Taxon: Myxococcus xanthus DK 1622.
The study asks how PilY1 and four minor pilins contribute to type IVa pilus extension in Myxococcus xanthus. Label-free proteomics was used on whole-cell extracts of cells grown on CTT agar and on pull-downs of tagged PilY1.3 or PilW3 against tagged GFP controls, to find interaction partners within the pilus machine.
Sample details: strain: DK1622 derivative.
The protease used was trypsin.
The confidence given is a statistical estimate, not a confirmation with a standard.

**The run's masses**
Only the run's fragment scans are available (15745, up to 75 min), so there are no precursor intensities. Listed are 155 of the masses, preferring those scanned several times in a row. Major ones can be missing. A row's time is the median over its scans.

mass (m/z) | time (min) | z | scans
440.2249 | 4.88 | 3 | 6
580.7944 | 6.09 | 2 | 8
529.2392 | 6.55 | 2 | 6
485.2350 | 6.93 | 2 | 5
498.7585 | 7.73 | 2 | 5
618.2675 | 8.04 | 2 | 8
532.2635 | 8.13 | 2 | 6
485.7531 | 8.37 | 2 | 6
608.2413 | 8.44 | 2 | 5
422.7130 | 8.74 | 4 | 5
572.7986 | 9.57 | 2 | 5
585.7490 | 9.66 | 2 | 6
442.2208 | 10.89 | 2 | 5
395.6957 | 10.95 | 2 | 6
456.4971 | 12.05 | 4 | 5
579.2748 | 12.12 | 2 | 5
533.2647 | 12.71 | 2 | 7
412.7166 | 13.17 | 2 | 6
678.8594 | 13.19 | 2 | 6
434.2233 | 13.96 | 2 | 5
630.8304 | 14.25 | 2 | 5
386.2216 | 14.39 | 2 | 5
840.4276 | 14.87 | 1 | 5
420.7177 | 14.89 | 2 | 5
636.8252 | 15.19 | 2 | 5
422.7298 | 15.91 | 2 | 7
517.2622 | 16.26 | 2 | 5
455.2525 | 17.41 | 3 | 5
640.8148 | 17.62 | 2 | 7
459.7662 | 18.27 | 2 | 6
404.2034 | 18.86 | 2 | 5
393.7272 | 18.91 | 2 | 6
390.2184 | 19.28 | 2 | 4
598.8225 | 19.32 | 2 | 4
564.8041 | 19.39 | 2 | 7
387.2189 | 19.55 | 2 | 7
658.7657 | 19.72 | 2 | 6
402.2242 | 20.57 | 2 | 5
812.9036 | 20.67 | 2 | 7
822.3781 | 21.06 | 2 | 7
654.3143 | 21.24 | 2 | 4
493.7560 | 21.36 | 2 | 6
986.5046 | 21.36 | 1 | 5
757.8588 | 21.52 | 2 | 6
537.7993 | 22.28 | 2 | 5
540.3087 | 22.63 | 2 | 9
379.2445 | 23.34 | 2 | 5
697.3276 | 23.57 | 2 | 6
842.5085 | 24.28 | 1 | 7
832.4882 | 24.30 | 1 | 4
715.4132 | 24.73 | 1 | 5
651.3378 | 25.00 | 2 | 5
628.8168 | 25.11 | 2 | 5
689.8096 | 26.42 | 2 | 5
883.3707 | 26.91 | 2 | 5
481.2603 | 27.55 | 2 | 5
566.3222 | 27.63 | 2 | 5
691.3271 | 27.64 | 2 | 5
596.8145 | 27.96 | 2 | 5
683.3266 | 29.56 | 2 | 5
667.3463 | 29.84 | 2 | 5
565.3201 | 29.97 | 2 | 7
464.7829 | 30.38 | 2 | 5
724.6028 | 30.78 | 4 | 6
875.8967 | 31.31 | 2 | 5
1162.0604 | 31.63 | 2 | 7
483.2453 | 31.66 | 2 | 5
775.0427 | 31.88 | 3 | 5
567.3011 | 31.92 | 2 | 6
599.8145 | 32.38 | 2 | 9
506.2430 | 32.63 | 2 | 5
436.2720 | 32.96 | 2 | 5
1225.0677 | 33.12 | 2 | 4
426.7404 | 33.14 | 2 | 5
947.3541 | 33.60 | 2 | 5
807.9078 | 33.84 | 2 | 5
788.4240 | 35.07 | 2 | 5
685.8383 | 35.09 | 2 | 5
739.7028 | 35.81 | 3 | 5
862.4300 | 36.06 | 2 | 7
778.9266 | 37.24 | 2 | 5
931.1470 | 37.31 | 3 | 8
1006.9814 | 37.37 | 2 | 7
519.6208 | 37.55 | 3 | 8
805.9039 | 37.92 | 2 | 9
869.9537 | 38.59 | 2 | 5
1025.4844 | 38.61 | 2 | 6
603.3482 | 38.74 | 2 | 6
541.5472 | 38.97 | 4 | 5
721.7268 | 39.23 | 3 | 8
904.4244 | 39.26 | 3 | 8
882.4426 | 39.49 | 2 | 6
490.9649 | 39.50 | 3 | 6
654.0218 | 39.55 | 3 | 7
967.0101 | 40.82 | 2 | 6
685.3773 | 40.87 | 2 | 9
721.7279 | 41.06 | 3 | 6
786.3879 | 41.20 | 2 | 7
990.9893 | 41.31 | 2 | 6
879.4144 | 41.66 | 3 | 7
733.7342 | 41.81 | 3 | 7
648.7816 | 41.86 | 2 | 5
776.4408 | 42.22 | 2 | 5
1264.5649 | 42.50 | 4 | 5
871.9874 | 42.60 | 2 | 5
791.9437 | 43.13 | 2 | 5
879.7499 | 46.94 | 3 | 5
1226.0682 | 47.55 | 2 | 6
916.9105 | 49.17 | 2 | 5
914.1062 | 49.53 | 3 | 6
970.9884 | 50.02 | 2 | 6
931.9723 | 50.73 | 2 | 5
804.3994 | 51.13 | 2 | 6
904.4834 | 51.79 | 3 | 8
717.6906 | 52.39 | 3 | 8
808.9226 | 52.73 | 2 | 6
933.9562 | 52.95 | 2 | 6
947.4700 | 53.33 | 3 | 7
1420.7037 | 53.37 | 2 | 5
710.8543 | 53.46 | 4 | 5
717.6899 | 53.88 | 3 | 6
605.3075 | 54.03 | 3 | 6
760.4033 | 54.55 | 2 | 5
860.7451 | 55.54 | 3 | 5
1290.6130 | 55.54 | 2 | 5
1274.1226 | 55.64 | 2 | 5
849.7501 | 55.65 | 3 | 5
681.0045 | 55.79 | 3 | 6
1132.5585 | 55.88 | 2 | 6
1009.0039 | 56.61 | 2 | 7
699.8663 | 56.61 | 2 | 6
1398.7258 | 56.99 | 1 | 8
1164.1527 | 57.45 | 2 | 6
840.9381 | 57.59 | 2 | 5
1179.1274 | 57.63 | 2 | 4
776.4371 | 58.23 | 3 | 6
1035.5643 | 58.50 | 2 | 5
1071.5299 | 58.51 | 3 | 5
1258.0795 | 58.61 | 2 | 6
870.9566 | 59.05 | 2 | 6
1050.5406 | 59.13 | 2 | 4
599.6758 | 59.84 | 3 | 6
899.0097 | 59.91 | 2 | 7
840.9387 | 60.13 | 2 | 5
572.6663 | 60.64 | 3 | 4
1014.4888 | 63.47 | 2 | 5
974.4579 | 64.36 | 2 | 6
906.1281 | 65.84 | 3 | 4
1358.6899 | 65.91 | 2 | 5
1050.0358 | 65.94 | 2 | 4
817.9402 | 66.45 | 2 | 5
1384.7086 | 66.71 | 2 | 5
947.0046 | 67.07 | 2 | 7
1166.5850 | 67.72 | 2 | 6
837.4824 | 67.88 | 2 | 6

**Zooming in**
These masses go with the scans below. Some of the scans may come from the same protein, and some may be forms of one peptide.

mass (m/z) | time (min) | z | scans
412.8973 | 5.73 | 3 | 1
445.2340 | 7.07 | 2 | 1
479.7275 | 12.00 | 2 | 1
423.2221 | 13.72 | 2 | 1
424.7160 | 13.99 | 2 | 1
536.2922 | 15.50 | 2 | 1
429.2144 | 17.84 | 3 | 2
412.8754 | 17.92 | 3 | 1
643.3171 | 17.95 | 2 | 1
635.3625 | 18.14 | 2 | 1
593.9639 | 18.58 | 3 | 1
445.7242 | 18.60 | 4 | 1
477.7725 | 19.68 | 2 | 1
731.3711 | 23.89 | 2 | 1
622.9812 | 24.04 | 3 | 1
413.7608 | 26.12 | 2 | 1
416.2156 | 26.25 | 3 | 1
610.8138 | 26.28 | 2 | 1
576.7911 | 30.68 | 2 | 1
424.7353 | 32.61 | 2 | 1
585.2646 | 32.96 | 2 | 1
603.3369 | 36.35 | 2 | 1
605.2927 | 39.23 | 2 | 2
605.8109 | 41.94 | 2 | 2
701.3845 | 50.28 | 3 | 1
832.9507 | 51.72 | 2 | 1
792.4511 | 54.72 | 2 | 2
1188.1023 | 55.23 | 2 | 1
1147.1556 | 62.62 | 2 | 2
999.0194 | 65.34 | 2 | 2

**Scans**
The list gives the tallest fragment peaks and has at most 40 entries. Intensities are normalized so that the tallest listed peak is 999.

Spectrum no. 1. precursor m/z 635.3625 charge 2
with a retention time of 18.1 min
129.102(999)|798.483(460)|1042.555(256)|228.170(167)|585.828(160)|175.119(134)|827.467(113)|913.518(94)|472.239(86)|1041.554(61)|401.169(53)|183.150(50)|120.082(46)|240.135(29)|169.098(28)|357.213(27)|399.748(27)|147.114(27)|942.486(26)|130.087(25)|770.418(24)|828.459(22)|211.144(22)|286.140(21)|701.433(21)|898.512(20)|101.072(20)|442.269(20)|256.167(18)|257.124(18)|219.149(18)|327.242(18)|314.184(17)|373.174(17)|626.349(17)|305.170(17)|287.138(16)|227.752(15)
Ions assigned:
y1 175.119
y6 701.433
y7 798.483
y7++ 399.748
y8 913.518
y9 1042.555
y10++ 585.828
b2 228.170
b3 357.213
b4 472.239
b2-NH3 211.144
precursor-H2O++ 626.349
int(KED) 373.174
imm. Q 101.072
Possible identities:
#1 VKEDPQATLIR | 99%

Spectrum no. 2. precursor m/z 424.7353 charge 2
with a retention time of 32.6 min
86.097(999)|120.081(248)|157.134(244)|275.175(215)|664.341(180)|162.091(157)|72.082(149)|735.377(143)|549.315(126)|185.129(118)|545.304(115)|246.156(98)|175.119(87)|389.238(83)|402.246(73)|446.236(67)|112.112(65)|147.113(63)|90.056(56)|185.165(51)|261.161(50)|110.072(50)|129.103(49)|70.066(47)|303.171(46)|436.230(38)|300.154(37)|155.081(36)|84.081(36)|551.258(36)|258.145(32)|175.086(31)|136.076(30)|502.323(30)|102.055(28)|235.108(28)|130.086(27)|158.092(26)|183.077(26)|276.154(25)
Ions assigned:
y1 175.119
y4 402.246
y5 549.315
y6 664.341
y7 735.377
b2 185.129
b3 300.154
y1-NH3 158.092
a2 157.134
imm. L/I 86.097
imm. F 120.081
Possible identities:
#1 LADFGLGR | 55%
#2 LADFGVAR | 30%

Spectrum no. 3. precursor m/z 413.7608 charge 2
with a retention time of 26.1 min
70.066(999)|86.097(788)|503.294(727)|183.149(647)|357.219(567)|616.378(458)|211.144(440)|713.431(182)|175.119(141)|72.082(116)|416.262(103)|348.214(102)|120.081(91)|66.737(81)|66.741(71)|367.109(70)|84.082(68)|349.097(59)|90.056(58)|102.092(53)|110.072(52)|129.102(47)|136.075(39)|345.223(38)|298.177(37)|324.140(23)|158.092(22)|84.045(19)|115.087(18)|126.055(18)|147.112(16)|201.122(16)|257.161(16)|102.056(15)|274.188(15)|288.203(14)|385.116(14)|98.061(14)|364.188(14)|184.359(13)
Ions assigned:
y1 175.119
y2 274.188
y3 345.223
y4 416.262
y5 503.294
y6 616.378
y7 713.431
y7++ 357.219
b2 211.144
y1-NH3 158.092
y2-NH3 257.161
y7-H2O++ 348.214
a2 183.149
int(LS) 201.122
int(PLS) 298.177
imm. P 70.066
imm. V 72.082
imm. L/I 86.097
Possible identities:
#1 LPLSAAVR | 99%

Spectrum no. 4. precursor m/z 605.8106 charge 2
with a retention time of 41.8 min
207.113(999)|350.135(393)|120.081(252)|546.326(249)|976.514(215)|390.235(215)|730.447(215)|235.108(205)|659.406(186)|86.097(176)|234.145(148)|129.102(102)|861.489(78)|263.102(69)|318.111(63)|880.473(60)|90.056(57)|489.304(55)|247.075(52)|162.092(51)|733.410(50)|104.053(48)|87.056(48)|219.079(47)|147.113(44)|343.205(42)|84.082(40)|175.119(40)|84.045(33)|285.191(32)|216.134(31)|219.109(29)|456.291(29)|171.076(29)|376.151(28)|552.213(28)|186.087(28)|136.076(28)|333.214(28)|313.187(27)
Ions assigned:
y1 147.113
y2 234.145
y3 333.214
y4 390.235
y5 489.304
y6 546.326
y7 659.406
y8 730.447
y9 861.489
y10 976.514
b2 235.108
b3 350.135
b5 552.213
y1-H2O 129.102
y2-H2O 216.134
a2 207.113
int(DM-CO) 219.079
int(DM) 247.075
int(FD) 263.102
int(GVGV) 313.187
int(DMA) 318.111
imm. K-NH3 84.082
imm. L/I 86.097
imm. M 104.053
imm. F 120.081
Possible identities:
#1 SFDMALGVGVSK | 99%

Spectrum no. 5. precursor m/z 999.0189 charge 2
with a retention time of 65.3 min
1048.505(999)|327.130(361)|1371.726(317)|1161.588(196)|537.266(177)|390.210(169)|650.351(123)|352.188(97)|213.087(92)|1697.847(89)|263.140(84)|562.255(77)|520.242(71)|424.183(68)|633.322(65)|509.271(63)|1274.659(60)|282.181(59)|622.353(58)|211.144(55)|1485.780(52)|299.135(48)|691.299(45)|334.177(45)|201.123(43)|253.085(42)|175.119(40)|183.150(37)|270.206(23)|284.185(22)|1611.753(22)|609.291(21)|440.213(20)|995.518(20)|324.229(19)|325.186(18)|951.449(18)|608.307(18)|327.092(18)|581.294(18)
Ions assigned:
y1 175.119
y4 390.210
y6 562.255
y7 691.299
y9 951.449
y10 1048.505
y11 1161.588
y11++ 581.294
y12 1274.659
y13 1371.726
y14 1485.780
y16 1697.847
b2 201.123
b3-H2O 282.181
b6-H2O 608.307
b6-NH3 609.291
int(PI-CO) 183.150
int(PI) 211.144
int(PD) 213.087
int(PII) 324.229
int(NPI) 325.186
int(PDN) 327.130
int(PDNP) 424.183
int(DNPI) 440.213
int(PDNPI) 537.266
int(PDNPII) 650.351
Possible identities:
#1 LSVPDNPIIPFIEGDGTGR | 99%

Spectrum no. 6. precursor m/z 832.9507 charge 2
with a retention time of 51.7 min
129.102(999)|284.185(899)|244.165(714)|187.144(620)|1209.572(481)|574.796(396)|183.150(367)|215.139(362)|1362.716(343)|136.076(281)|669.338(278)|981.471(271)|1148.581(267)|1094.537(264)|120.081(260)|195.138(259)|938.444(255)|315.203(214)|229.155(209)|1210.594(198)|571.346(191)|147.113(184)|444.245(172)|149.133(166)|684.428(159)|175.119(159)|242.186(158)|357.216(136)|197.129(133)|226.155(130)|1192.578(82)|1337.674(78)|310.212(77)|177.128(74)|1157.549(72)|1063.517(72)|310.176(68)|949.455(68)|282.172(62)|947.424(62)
Ions assigned:
y1 147.113
y2 244.165
y3 315.203
y4 444.245
y8 981.471
y10 1209.572
y11 1337.674
y11++ 669.338
b2 215.139
b5 571.346
b6 684.428
y1-H2O 129.102
y2-H2O 226.155
b2-H2O 197.129
b3-H2O 310.212
a2 187.144
int(IK) 242.186
int(IKD) 357.216
imm. F 120.081
Possible identities:
#1 LTIKDIFFQDEAPK | 99%

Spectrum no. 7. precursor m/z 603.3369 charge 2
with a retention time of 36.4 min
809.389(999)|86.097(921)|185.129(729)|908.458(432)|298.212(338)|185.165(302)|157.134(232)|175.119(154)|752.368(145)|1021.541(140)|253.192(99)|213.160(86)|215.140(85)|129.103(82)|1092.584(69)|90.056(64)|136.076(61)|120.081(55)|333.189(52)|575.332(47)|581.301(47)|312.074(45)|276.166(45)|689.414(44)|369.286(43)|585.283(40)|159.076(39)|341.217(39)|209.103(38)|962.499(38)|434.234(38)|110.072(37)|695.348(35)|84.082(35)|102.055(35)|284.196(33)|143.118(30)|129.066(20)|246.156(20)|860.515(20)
Ions assigned:
y1 175.119
y2 246.156
y3 333.189
y4 434.234
y5 581.301
y6 695.348
y7 752.368
y8 809.389
y9 908.458
y10 1021.541
y11 1092.584
b2 185.129
b3 298.212
a2 157.134
int(SA) 159.076
int(LV-CO) 185.165
int(LV) 213.160
int(ALV) 284.196
int(ALVG) 341.217
imm. L/I 86.097
imm. F 120.081
Possible identities:
#1 IALVGGNFTSAR | 99%

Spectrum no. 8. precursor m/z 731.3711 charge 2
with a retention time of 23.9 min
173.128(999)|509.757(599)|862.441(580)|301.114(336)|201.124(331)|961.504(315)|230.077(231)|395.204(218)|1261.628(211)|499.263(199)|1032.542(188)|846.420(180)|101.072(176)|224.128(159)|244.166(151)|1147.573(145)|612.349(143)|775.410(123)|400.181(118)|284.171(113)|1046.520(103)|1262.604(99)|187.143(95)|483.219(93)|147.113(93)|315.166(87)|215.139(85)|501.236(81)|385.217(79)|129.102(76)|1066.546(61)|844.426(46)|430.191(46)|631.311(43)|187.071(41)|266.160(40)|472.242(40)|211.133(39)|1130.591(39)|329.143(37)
Ions assigned:
y1 147.113
y2 284.171
y3 385.217
y4 499.263
y5 612.349
y6 775.410
y7 862.441
y8 961.504
y9 1032.542
y10 1147.573
y11 1261.628
y11++ 631.311
b2 201.124
b3 315.166
b4 430.191
b5 501.236
y1-H2O 129.102
y2-H2O 266.160
y7-H2O 844.426
b5-H2O 483.219
a2 173.128
int(DA) 187.071
int(ND) 230.077
int(NDA) 301.114
int(VND) 329.143
int(VNDA) 400.181
Possible identities:
#1 TVNDAVSYINTHK | 99%

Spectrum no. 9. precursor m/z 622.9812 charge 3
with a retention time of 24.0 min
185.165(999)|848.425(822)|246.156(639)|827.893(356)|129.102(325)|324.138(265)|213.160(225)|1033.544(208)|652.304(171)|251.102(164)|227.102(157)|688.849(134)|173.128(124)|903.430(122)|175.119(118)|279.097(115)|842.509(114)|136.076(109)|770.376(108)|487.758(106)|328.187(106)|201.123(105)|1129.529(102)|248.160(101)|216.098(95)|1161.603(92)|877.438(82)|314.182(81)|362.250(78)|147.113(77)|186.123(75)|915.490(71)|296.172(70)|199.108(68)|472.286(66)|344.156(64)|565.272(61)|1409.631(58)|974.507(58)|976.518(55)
Ions assigned:
y1 175.119
y2 246.156
y5 565.272
y6 652.304
y8 848.425
y9 976.518
y10 1033.544
y11 1161.603
y13++ 688.849
y14++ 770.376
y15++ 827.893
y16++ 877.438
b2 213.160
b3 328.187
y3-NH3 344.156
a2 185.165
int(GK) 186.123
int(SQ) 216.098
int(YS) 251.102
int(DY) 279.097
int(QGK) 314.182
imm. Y 136.076
Possible identities:
#1 LVDYSQQGKPVSGFDAR | 99%

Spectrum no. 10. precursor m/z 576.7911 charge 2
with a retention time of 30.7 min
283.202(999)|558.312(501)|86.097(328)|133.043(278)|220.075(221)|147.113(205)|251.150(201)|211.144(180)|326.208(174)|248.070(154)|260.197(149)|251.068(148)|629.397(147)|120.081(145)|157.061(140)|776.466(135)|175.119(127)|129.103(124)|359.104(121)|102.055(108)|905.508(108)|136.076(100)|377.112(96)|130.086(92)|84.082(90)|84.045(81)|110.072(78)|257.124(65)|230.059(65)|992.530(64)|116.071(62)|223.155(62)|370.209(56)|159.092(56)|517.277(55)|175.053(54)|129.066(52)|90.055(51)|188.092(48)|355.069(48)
Ions assigned:
y1 147.113
y2 260.197
y6 629.397
y7 776.466
y8 905.508
b2 248.070
b3 377.112
y1-H2O 129.103
y1-NH3 130.086
b2-H2O 230.059
b3-H2O 359.104
a1 133.043
a2 220.075
int(GQA) 257.124
int(GQAI) 370.209
imm. E-H2O 84.045
imm. K-NH3 84.082
imm. L/I 86.097
imm. E 102.055
imm. F 120.081
Possible identities:
#1 C[Carbamidomethyl]SEFGQAIIK | 99%

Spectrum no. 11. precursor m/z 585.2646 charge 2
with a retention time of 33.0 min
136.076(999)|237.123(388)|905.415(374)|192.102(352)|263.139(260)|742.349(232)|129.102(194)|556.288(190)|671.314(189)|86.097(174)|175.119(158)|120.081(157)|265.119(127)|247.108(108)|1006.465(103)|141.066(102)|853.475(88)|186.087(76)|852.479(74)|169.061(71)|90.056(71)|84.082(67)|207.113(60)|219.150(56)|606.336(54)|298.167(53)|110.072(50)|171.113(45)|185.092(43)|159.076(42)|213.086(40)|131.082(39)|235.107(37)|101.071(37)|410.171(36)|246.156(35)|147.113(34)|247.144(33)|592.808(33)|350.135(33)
Ions assigned:
y1 175.119
y2 246.156
y4 556.288
y5 671.314
y6 742.349
y7 905.415
y8 1006.465
b2 265.119
b2-H2O 247.108
b3-H2O 410.171
a2 237.123
int(YA-CO) 207.113
int(YA) 235.107
int(YAD) 350.135
imm. F 120.081
imm. Y 136.076
Possible identities:
#1 YTYADFYAR | 99%

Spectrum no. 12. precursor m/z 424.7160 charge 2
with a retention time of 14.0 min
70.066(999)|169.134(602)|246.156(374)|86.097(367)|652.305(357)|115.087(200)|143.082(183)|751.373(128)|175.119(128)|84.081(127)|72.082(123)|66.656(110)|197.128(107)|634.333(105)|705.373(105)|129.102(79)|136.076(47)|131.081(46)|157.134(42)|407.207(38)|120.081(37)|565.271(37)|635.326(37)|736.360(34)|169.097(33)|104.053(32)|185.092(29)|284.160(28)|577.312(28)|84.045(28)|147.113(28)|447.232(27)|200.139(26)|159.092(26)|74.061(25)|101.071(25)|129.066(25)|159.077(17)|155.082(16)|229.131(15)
Relative to scan 9, the neutral mass is about 1018.50 Da lighter. Shared peaks include scan 9's y1, y2, y5 and y6.
Ions assigned:
y1 175.119
y2 246.156
y5 565.271
y6 652.305
y7 751.373
b2 197.128
b3 284.160
y2-NH3 229.131
a2 169.134
imm. P 70.066
imm. V 72.082
imm. F 120.081
Possible identities:
#1 PVSGFDAR | 98%

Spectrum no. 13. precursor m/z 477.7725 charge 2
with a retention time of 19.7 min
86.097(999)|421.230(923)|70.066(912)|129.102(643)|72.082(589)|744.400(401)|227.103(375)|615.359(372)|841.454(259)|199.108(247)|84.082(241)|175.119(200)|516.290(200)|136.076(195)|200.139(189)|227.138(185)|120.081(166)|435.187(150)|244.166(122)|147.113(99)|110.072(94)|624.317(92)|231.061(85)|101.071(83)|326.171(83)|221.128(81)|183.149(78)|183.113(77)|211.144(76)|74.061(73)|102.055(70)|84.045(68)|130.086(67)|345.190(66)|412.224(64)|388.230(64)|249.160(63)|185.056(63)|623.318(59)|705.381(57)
Ions assigned:
y1 175.119
y3 388.230
y4 516.290
y5 615.359
y6 744.400
y7 841.454
y7++ 421.230
b2 211.144
y7-H2O++ 412.224
a2 183.149
int(PE-CO) 199.108
int(PE) 227.103
int(PEV) 326.171
imm. P 70.066
imm. V 72.082
imm. E-H2O 84.045
imm. L/I 86.097
imm. Q 101.071
imm. E 102.055
Possible identities:
#1 IPEVQVNR | 99%

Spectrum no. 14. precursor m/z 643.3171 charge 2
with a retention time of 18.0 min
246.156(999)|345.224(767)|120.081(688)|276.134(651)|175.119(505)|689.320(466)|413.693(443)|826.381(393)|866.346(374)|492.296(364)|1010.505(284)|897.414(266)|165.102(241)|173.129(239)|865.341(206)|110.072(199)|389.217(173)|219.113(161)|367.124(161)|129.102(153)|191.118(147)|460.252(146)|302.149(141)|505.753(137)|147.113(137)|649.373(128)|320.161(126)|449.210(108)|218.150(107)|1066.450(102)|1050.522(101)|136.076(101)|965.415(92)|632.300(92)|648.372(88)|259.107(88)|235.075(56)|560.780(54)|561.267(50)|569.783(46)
Ions assigned:
y1 175.119
y6 632.300
y7 689.320
y9 897.414
y9++ 449.210
y10 1010.505
y10++ 505.753
y11++ 569.783
b2 276.134
b3 389.217
b4 460.252
b8 826.381
b8++ 413.693
y11-H2O++ 560.780
y11-NH3++ 561.267
b2-NH3 259.107
imm. H 110.072
imm. F 120.081
Possible identities:
#1 FQLAHGGDEVGR | 99%

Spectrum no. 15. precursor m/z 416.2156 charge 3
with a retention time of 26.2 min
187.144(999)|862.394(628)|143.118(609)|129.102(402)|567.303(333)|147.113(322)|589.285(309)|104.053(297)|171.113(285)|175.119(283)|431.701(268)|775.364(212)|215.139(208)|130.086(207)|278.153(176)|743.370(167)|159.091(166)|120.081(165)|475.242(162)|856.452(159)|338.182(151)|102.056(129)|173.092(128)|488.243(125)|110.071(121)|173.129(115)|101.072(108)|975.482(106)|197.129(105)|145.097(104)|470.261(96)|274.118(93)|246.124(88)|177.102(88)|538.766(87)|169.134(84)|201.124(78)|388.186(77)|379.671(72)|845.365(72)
Ions assigned:
y1 175.119
y2 338.182
y3 475.242
y4 589.285
y5 775.364
y5++ 388.186
y6 862.394
y6++ 431.701
y7 975.482
y7++ 488.243
y8++ 538.766
b2 171.113
y5-NH3++ 379.671
y6-NH3 845.365
a2 143.118
int(AT-CO) 145.097
int(AT) 173.092
int(LS-CO) 173.129
int(TL-CO) 187.144
int(TL-H2O) 197.129
int(LS) 201.124
int(TL) 215.139
int(SW-CO) 246.124
int(SW) 274.118
imm. H 110.071
imm. W 159.091
Possible identities:
#1 VATLSWNHYR | 99%

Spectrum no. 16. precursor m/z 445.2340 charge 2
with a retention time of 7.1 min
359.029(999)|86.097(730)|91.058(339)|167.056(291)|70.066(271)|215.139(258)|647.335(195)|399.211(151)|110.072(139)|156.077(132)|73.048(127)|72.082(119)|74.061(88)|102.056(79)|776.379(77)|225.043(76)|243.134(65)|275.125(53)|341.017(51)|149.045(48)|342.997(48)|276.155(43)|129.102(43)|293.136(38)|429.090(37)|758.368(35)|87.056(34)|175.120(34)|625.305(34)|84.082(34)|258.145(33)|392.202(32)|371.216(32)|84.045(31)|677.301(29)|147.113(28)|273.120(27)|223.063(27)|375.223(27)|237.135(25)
Ions assigned:
y1 147.113
y2 276.155
y3 375.223
y6 647.335
y7 776.379
b2 243.134
y1-H2O 129.102
y2-H2O 258.145
y7-H2O 758.368
a2 215.139
int(GTN) 273.120
imm. V 72.082
imm. T 74.061
imm. E-H2O 84.045
imm. K-NH3 84.082
imm. L/I 86.097
imm. N 87.056
imm. E 102.056
Possible identities:
#1 LEGTNVEK | 99%

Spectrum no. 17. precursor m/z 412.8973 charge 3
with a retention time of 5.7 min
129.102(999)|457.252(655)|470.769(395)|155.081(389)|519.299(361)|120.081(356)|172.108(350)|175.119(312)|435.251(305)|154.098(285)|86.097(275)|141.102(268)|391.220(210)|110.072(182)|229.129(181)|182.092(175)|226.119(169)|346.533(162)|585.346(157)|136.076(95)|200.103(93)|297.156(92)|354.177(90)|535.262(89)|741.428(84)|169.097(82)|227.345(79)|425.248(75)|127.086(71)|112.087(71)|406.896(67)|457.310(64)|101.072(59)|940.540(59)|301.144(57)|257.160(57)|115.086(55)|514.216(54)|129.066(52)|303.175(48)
Ions assigned:
y1 175.119
y2 303.175
y4 457.252
y4++ 229.129
y5 585.346
y9++ 435.251
y10 940.540
y10++ 470.769
y11++ 519.299
y11+++ 346.533
b2 200.103
b3 297.156
b2-H2O 182.092
b7-H2O 535.262
a1 101.072
a2 172.108
precursor-H2O+++ 406.896
int(PG-CO) 127.086
int(AG) 129.066
int(AP-CO) 141.102
int(PG) 155.081
int(AP) 169.097
int(PAG) 226.119
int(PAGAG) 354.177
imm. R-NH3 112.087
Possible identities:
#1 QAPAGAGVKPGQR | 99%

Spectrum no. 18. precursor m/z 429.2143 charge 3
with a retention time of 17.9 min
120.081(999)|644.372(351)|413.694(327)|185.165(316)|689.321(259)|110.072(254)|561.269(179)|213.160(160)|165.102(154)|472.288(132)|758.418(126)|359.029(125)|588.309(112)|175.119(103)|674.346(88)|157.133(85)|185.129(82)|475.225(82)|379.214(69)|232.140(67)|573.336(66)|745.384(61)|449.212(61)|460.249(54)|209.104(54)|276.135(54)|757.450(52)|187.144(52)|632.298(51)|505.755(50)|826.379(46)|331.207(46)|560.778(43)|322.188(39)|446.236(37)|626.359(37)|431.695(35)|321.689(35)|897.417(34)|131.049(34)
Same neutral mass as scan 14, at another charge and at about the same time. The peaks in common include that scan's b8, b8++, y1, y6, y7, y9, y9++ and y10++.
Ions assigned:
y1 175.119
y2 232.140
y3 331.207
y6 632.298
y7 689.321
y9 897.417
y9++ 449.212
y10++ 505.755
b2 276.135
b4 460.249
b8 826.379
b8++ 413.694
y11-H2O++ 560.778
y11-NH3++ 561.269
int(LA-CO) 157.133
int(LA) 185.129
int(AH) 209.104
int(LAH) 322.188
imm. H 110.072
imm. F 120.081
Possible identities:
#1 FQLAHGGDEVGR | 99%

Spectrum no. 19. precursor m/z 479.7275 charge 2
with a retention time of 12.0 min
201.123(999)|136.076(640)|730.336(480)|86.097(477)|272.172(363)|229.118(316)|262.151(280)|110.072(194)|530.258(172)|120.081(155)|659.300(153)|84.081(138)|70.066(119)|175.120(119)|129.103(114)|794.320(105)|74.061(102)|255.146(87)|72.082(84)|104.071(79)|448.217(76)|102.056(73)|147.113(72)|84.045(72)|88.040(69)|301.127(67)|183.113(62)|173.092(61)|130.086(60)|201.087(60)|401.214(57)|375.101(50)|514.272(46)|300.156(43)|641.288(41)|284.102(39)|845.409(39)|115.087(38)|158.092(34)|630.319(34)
Ions assigned:
y1 175.120
y2 272.172
y3 401.214
y4 530.258
y5 659.300
y6 730.336
b2 229.118
b3 300.156
y1-NH3 158.092
y2-NH3 255.146
y5-H2O 641.288
a1 88.040
a2 201.123
int(AE-CO) 173.092
int(AE) 201.087
imm. P 70.066
imm. E-H2O 84.045
imm. L/I 86.097
imm. E 102.056
Possible identities:
#1 DLAEEEPR | 99%

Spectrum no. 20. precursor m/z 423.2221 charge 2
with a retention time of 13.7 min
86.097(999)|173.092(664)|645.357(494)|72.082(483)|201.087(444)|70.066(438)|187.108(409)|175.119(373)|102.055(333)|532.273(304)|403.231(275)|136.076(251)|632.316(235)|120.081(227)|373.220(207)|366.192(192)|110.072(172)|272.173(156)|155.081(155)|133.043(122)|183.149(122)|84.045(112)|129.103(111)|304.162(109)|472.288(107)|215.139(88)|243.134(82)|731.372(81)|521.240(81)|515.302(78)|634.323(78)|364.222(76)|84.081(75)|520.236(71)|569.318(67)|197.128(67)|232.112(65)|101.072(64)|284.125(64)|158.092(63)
Ions assigned:
y1 175.119
y2 304.162
y3 403.231
y4 532.273
y5 645.357
b2 201.087
y1-NH3 158.092
a2 173.092
int(EL-CO) 215.139
int(EL) 243.134
imm. V 72.082
imm. E-H2O 84.045
imm. L/I 86.097
imm. E 102.055
Possible identities:
#1 AELEVER | 98%

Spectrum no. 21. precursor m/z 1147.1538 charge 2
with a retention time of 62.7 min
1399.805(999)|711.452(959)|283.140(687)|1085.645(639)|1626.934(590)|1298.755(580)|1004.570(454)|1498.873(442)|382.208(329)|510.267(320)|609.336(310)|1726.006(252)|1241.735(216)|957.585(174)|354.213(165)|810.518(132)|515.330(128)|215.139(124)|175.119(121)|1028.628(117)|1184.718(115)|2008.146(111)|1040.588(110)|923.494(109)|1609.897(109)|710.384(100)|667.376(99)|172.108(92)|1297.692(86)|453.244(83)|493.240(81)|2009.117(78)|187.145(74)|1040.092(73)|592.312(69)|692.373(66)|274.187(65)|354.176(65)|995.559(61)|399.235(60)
Ions assigned:
y1 175.119
y2 274.187
y5 515.330
y7 711.452
y8 810.518
y9 957.585
y10 1028.628
y11 1085.645
y12 1184.718
y13 1241.735
y14 1298.755
y15 1399.805
y16 1498.873
y17 1626.934
y18 1726.006
y21 2008.146
y21++ 1004.570
y22++ 1040.092
b2 215.139
b7 667.376
b10 995.559
y17-NH3 1609.897
a2 187.145
int(PGQ) 283.140
int(APGQ) 354.176
int(PGQV) 382.208
int(PGQVQ) 510.267
int(PGQVQV) 609.336
y22++ 13C 1040.588
Possible identities:
#1 TLAPGQVQVTGGVGAFVPVGALVR | 99%

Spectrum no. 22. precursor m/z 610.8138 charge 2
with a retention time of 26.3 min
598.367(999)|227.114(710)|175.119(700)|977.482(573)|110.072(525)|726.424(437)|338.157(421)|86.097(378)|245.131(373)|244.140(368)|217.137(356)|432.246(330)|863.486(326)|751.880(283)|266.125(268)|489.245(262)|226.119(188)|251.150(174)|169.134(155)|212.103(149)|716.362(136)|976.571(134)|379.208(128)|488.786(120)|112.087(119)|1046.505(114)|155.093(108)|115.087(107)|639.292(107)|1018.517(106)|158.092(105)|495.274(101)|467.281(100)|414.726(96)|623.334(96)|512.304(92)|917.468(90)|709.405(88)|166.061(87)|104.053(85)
Ions assigned:
y1 175.119
y5 639.292
y8 977.482
y8++ 489.245
b2 244.140
b8 917.468
b9 1046.505
y1-NH3 158.092
b2-NH3 227.114
a9 1018.517
imm. L/I 86.097
imm. M 104.053
imm. R-NH3 112.087
Possible identities:
#1 SRPQLFGMER | 90%

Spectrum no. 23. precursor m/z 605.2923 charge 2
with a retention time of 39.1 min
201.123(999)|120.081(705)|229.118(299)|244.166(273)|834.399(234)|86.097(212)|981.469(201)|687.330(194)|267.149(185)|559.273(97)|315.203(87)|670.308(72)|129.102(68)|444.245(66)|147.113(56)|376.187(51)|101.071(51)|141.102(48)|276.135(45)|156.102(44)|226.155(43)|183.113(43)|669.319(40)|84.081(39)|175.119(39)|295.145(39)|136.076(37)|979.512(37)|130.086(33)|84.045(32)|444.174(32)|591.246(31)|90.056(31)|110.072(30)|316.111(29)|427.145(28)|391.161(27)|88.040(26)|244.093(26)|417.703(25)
Against scan 6, this peptide measures about 455.32 Da lighter. The peaks in common include that scan's y1, y2, y3, y4 and y8. Moved by the same mass: that scan's b6 to 229.118 (b2 here).
Ions assigned:
y1 147.113
y2 244.166
y3 315.203
y4 444.245
y5 559.273
y6 687.330
y7 834.399
y7++ 417.703
y8 981.469
b2 229.118
b3 376.187
y1-H2O 129.102
y1-NH3 130.086
y2-H2O 226.155
y6-H2O 669.319
y6-NH3 670.308
a1 88.040
a2 201.123
int(QD) 244.093
int(FF-CO) 267.149
int(FQ) 276.135
int(FF) 295.145
int(DEA) 316.111
int(FQD) 391.161
int(QDEA) 444.174
imm. E-H2O 84.045
imm. K-NH3 84.081
imm. L/I 86.097
imm. Q 101.071
imm. F 120.081
Possible identities:
#1 DIFFQDEAPK | 99%

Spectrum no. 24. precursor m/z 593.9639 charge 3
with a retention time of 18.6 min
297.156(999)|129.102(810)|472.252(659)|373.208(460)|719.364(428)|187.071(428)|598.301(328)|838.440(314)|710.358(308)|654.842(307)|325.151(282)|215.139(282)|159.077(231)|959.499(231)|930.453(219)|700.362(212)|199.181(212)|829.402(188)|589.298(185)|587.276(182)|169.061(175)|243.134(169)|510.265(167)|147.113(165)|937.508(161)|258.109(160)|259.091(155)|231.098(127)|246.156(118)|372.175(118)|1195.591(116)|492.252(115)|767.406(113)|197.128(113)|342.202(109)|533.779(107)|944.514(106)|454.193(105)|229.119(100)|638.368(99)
Ions assigned:
y1 147.113
y3 373.208
y4 510.265
y5 638.368
y6 767.406
y7 838.440
y8 937.508
y9++ 533.779
y10 1195.591
y10++ 598.301
y11++ 654.842
y12++ 719.364
b2 187.071
y1-H2O 129.102
y4-H2O 492.252
y10-H2O++ 589.298
y12-H2O++ 710.358
b2-H2O 169.061
b4-H2O 325.151
b5-H2O 454.193
a2 159.077
int(EI-CO) 215.139
int(VE) 229.119
int(EE-CO) 231.098
int(EI) 243.134
int(EE) 259.091
int(VEI) 342.202
int(EIE) 372.175
Possible identities:
#1 EGGVEIEEVAEKHPEK | 99%
Probable co-eluting peptide: DAATEIDPEAR (2+, m/z 594.28): y2 246.156, b3 258.109, y4 472.252, y5 587.276, y6 700.362, y7 829.402, y8 930.453

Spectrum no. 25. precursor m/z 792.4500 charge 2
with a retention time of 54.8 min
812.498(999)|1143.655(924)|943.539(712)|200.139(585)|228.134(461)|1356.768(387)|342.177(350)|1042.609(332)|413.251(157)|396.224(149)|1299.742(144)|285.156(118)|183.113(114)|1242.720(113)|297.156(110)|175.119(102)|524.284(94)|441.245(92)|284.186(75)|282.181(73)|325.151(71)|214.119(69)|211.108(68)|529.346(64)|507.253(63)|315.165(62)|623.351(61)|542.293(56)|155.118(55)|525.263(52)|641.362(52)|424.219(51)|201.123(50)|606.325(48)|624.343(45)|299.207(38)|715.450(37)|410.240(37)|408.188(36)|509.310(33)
Ions assigned:
y1 175.119
y5 529.346
y7 715.450
y8 812.498
y9 943.539
y10 1042.609
y11 1143.655
y12 1242.720
y13 1299.742
y14 1356.768
b2 228.134
b3 285.156
b4 342.177
b5 441.245
b6 542.293
b7 641.362
b2-NH3 211.108
b4-NH3 325.151
b5-NH3 424.219
b6-H2O 524.284
b6-NH3 525.263
b7-H2O 623.351
a2 200.139
a5 413.251
int(VT-H2O) 183.113
int(VT) 201.123
int(GGV) 214.119
int(GGVT) 315.165
Possible identities:
#1 NLGGVTVMPSVGLAIR | 99%

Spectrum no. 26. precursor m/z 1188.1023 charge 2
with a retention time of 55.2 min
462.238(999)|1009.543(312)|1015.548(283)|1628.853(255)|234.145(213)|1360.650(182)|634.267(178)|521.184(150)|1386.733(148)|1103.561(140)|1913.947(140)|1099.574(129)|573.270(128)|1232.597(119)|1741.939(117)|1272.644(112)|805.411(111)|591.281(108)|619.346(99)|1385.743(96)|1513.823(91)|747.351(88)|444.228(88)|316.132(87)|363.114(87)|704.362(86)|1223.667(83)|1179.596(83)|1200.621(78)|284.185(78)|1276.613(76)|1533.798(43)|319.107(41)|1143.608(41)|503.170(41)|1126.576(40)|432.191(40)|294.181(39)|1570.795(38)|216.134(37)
Ions assigned:
y2 234.145
y4 462.238
y5 591.281
y6 704.362
y7 805.411
y9 1015.548
y10 1143.608
y11 1272.644
y12 1385.743
y13 1513.823
y14 1628.853
y15 1741.939
b3 363.114
b5 521.184
b6 634.267
b7 747.351
b10 1103.561
b11 1232.597
b12 1360.650
b14 1570.795
y2-H2O 216.134
y4-H2O 444.228
y5-H2O 573.270
y10-NH3 1126.576
b5-H2O 503.170
precursor-NH3++ 1179.596
int(PMS) 316.132
int(AC[Carbamidomethyl]S) 319.107
int(C[Carbamidomethyl]SAL) 432.191
Possible identities:
#1 MAC[Carbamidomethyl]SALIDKLEQPITLEPMSK | 99%

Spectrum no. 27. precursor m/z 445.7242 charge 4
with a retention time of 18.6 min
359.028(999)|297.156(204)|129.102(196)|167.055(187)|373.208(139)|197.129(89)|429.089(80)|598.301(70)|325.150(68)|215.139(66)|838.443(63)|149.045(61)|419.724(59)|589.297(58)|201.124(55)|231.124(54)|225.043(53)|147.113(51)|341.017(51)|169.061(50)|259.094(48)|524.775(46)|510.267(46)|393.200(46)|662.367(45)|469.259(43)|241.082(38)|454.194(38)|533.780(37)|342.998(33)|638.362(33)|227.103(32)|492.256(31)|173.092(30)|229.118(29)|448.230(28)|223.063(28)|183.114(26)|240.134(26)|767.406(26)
Same neutral mass as scan 24, at another charge and at about the same time. Shared peaks include scan 24's y1, y3, y4, y5, y6, y7, y9++ and y10++.
Ions assigned:
y1 147.113
y3 373.208
y4 510.267
y5 638.362
y6 767.406
y7 838.443
y7++ 419.724
y8++ 469.259
y9++ 533.780
y10++ 598.301
y1-H2O 129.102
y4-H2O 492.256
y9-H2O++ 524.775
y10-H2O++ 589.297
b2-H2O 169.061
b4-H2O 325.150
b5-H2O 454.194
Possible identities:
#1 EGGVEIEEVAEKHPEK | 99%

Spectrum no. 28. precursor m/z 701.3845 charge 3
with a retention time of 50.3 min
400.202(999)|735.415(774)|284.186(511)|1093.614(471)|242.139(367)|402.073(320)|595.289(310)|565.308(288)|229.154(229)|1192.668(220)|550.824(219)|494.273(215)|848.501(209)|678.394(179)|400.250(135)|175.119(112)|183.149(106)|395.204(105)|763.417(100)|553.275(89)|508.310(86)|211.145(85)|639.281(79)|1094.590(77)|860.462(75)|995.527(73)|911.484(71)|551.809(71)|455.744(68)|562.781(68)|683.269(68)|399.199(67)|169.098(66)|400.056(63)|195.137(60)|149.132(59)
Ions assigned:
y1 175.119
y3 395.204
y4 494.273
y5 565.308
y6 678.394
y7 735.415
y8 848.501
y12 1192.668
y17++ 860.462
b2 211.145
b8 763.417
b9++ 455.744
a2 183.149
int(PA) 169.098
Possible identities:
#1 LPATVGSHFVGSTLGIAVGYR | 99%

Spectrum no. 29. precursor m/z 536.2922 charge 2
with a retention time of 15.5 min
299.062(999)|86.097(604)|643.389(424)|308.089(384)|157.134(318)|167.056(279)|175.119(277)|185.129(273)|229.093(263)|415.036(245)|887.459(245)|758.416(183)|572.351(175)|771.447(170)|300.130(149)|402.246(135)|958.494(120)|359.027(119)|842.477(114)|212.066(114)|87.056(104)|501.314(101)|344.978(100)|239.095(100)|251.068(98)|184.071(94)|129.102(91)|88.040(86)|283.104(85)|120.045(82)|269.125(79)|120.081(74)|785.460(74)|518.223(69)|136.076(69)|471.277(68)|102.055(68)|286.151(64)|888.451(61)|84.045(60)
Ions assigned:
y1 175.119
y3 402.246
y4 501.314
y5 572.351
y6 643.389
y7 758.416
y8 887.459
y9 958.494
b2 185.129
y2-NH3 286.151
a2 157.134
imm. E-H2O 84.045
imm. L/I 86.097
imm. D 88.040
imm. E 102.055
Possible identities:
#1 LAEDAAVVQR | 99%

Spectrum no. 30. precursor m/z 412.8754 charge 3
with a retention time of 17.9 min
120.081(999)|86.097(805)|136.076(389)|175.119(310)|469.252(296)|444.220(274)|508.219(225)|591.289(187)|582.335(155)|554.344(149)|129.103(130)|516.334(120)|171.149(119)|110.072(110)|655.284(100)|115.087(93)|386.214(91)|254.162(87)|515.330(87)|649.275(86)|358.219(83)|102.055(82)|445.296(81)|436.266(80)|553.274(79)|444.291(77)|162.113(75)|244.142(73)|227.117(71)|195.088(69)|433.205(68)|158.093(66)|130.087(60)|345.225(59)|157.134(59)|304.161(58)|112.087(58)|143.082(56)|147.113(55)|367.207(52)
Compared with scan 22, the neutral mass is about 15.99 Da heavier. Recurring here: scan 22's b2 and y1. Shifted by that mass: scan 22's y5 to 655.284.
Ions assigned:
y1 175.119
y2 304.161
y4 508.219
y5 655.284
b2 244.142
b4 469.252
b5 582.335
y1-NH3 158.093
y4-CH4SO 444.220
y5-CH4SO 591.289
b2-NH3 227.117
a5 554.344
int(RP) 254.162
imm. L/I 86.097
imm. E 102.055
imm. R-NH3 112.087
imm. F 120.081
Possible identities:
#1 SRPQLFGM[Oxidation]ER | 99%

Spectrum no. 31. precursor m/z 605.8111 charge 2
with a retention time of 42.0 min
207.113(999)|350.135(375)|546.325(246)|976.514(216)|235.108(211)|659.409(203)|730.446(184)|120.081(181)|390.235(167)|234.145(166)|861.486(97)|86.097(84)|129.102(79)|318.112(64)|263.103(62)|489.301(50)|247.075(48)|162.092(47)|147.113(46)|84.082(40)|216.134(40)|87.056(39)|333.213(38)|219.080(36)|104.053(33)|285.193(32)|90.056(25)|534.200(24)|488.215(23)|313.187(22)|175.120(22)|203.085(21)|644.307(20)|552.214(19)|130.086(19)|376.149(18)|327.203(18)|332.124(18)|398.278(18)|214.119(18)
The same precursor as scan 4 and at about the same time. Shared peaks include scan 4's y3, y4, y5, y6, y7, y8, y9 and y10.
Ions assigned:
y1 147.113
y2 234.145
y3 333.213
y4 390.235
y5 489.301
y6 546.325
y7 659.409
y8 730.446
y9 861.486
y10 976.514
b2 235.108
b3 350.135
b5 552.214
y1-H2O 129.102
y1-NH3 130.086
y2-H2O 216.134
b3-H2O 332.124
b5-H2O 534.200
a2 207.113
int(MA) 203.085
int(GVG) 214.119
int(DM-CO) 219.080
int(DM) 247.075
int(FD) 263.103
int(GVGV) 313.187
int(DMA) 318.112
int(LGVG) 327.203
imm. K-NH3 84.082
imm. L/I 86.097
imm. M 104.053
imm. F 120.081
Possible identities:
#1 SFDMALGVGVSK | 99%

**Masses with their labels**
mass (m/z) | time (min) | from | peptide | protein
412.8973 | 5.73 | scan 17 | QAPAGAGVKPGQR | Oxidoreductase, zinc-binding dehydrogenase family (Q1CZD1)
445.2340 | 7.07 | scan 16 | LEGTNVEK | sucC
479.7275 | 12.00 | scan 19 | DLAEEEPR | sucC
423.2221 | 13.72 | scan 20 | AELEVER | thiL
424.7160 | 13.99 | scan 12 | PVSGFDAR | Lipoprotein (Q1D5D6)
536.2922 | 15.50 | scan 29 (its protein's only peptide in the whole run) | LAEDAAVVQR | Lipoprotein (Q1D0C9) (rests on one peptide)
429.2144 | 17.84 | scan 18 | FQLAHGGDEVGR | Lipoprotein (Q1D5D6)
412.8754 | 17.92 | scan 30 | SRPQLFGM[Oxidation]ER | Lipoprotein (Q1D5D6)
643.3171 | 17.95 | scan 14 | FQLAHGGDEVGR | Lipoprotein (Q1D5D6)
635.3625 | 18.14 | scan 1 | VKEDPQATLIR | Transporter, CorA metal ion transporter family (Q1D795)
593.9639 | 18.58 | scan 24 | EGGVEIEEVAEKHPEK | sucC
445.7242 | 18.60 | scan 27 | EGGVEIEEVAEKHPEK | sucC
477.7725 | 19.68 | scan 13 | IPEVQVNR | Oxidoreductase, zinc-binding dehydrogenase family (Q1CZD1)
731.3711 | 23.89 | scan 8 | TVNDAVSYINTHK | acpP
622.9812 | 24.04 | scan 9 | LVDYSQQGKPVSGFDAR | Lipoprotein (Q1D5D6)
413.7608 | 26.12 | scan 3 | LPLSAAVR | thiL
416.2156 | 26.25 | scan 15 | VATLSWNHYR | alkK
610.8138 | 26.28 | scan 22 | SRPQLFGMER | Lipoprotein (Q1D5D6)
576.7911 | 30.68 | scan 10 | C[Carbamidomethyl]SEFGQAIIK | icd
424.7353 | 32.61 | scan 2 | LADFGLGR (uncertain) | Serine-threonine protein kinase (Q1DDC5), if the peptide is right
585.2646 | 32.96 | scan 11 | YTYADFYAR | alkK
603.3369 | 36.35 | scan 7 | IALVGGNFTSAR | thiL
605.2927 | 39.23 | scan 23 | DIFFQDEAPK | sdhB
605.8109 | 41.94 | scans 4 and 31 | SFDMALGVGVSK | Lipoprotein (Q1D5D6)
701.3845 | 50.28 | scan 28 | LPATVGSHFVGSTLGIAVGYR | Lipoprotein (Q1D5D6)
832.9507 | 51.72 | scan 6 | LTIKDIFFQDEAPK | sdhB
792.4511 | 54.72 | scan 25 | NLGGVTVMPSVGLAIR | Lipoprotein (Q1D5D6)
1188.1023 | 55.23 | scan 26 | MAC[Carbamidomethyl]SALIDKLEQPITLEPMSK | sdhB
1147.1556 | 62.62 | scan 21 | TLAPGQVQVTGGVGAFVPVGALVR | Lipoprotein (Q1D5D6)
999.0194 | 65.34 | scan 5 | LSVPDNPIIPFIEGDGTGR | icd

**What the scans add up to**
- Scans 3, 7 and 20: 3 peptides of Thiamine-monophosphate kinase (thiL, Q1CXQ9). These scans cover residues 114-125 and 224-238 of its 315 residues.
- Scans 4, 9, 12, 14, 18, 21, 22, 25, 28, 30 and 31: 8 peptides of Lipoprotein (MXAN_3957, Q1D5D6). These scans cover residues 27-50, 127-138, 146-157, 214-251 and 266-291 of its 303 residues.
- Scans 5 and 10: 2 peptides of Isocitrate dehydrogenase [NADP] (icd, Q1D6J3). These scans cover residues 17-35 and 421-430 of its 432 residues.
- Scans 6, 23 and 26: 3 peptides of succinate dehydrogenase (sdhB, Q1D6J0). These scans cover residues 89-109 and 249-262 of its 269 residues.
- Scans 11 and 15: 2 peptides of Medium-chain fatty acid--CoA ligase (alkK, Q1CYM5). These scans cover residues 41-49 and 68-77 of its 547 residues.
- Scans 13 and 17: 2 peptides of Oxidoreductase, zinc-binding dehydrogenase family (MXAN_6107, Q1CZD1). These scans cover residues 70-82 and 242-249 of its 325 residues.
- Scans 16, 19, 24 and 27: 3 peptides of Succinate--CoA ligase [ADP-forming] subunit beta (sucC, Q1D6I9). These scans cover residues 128-143, 234-241 and 349-356 of its 386 residues.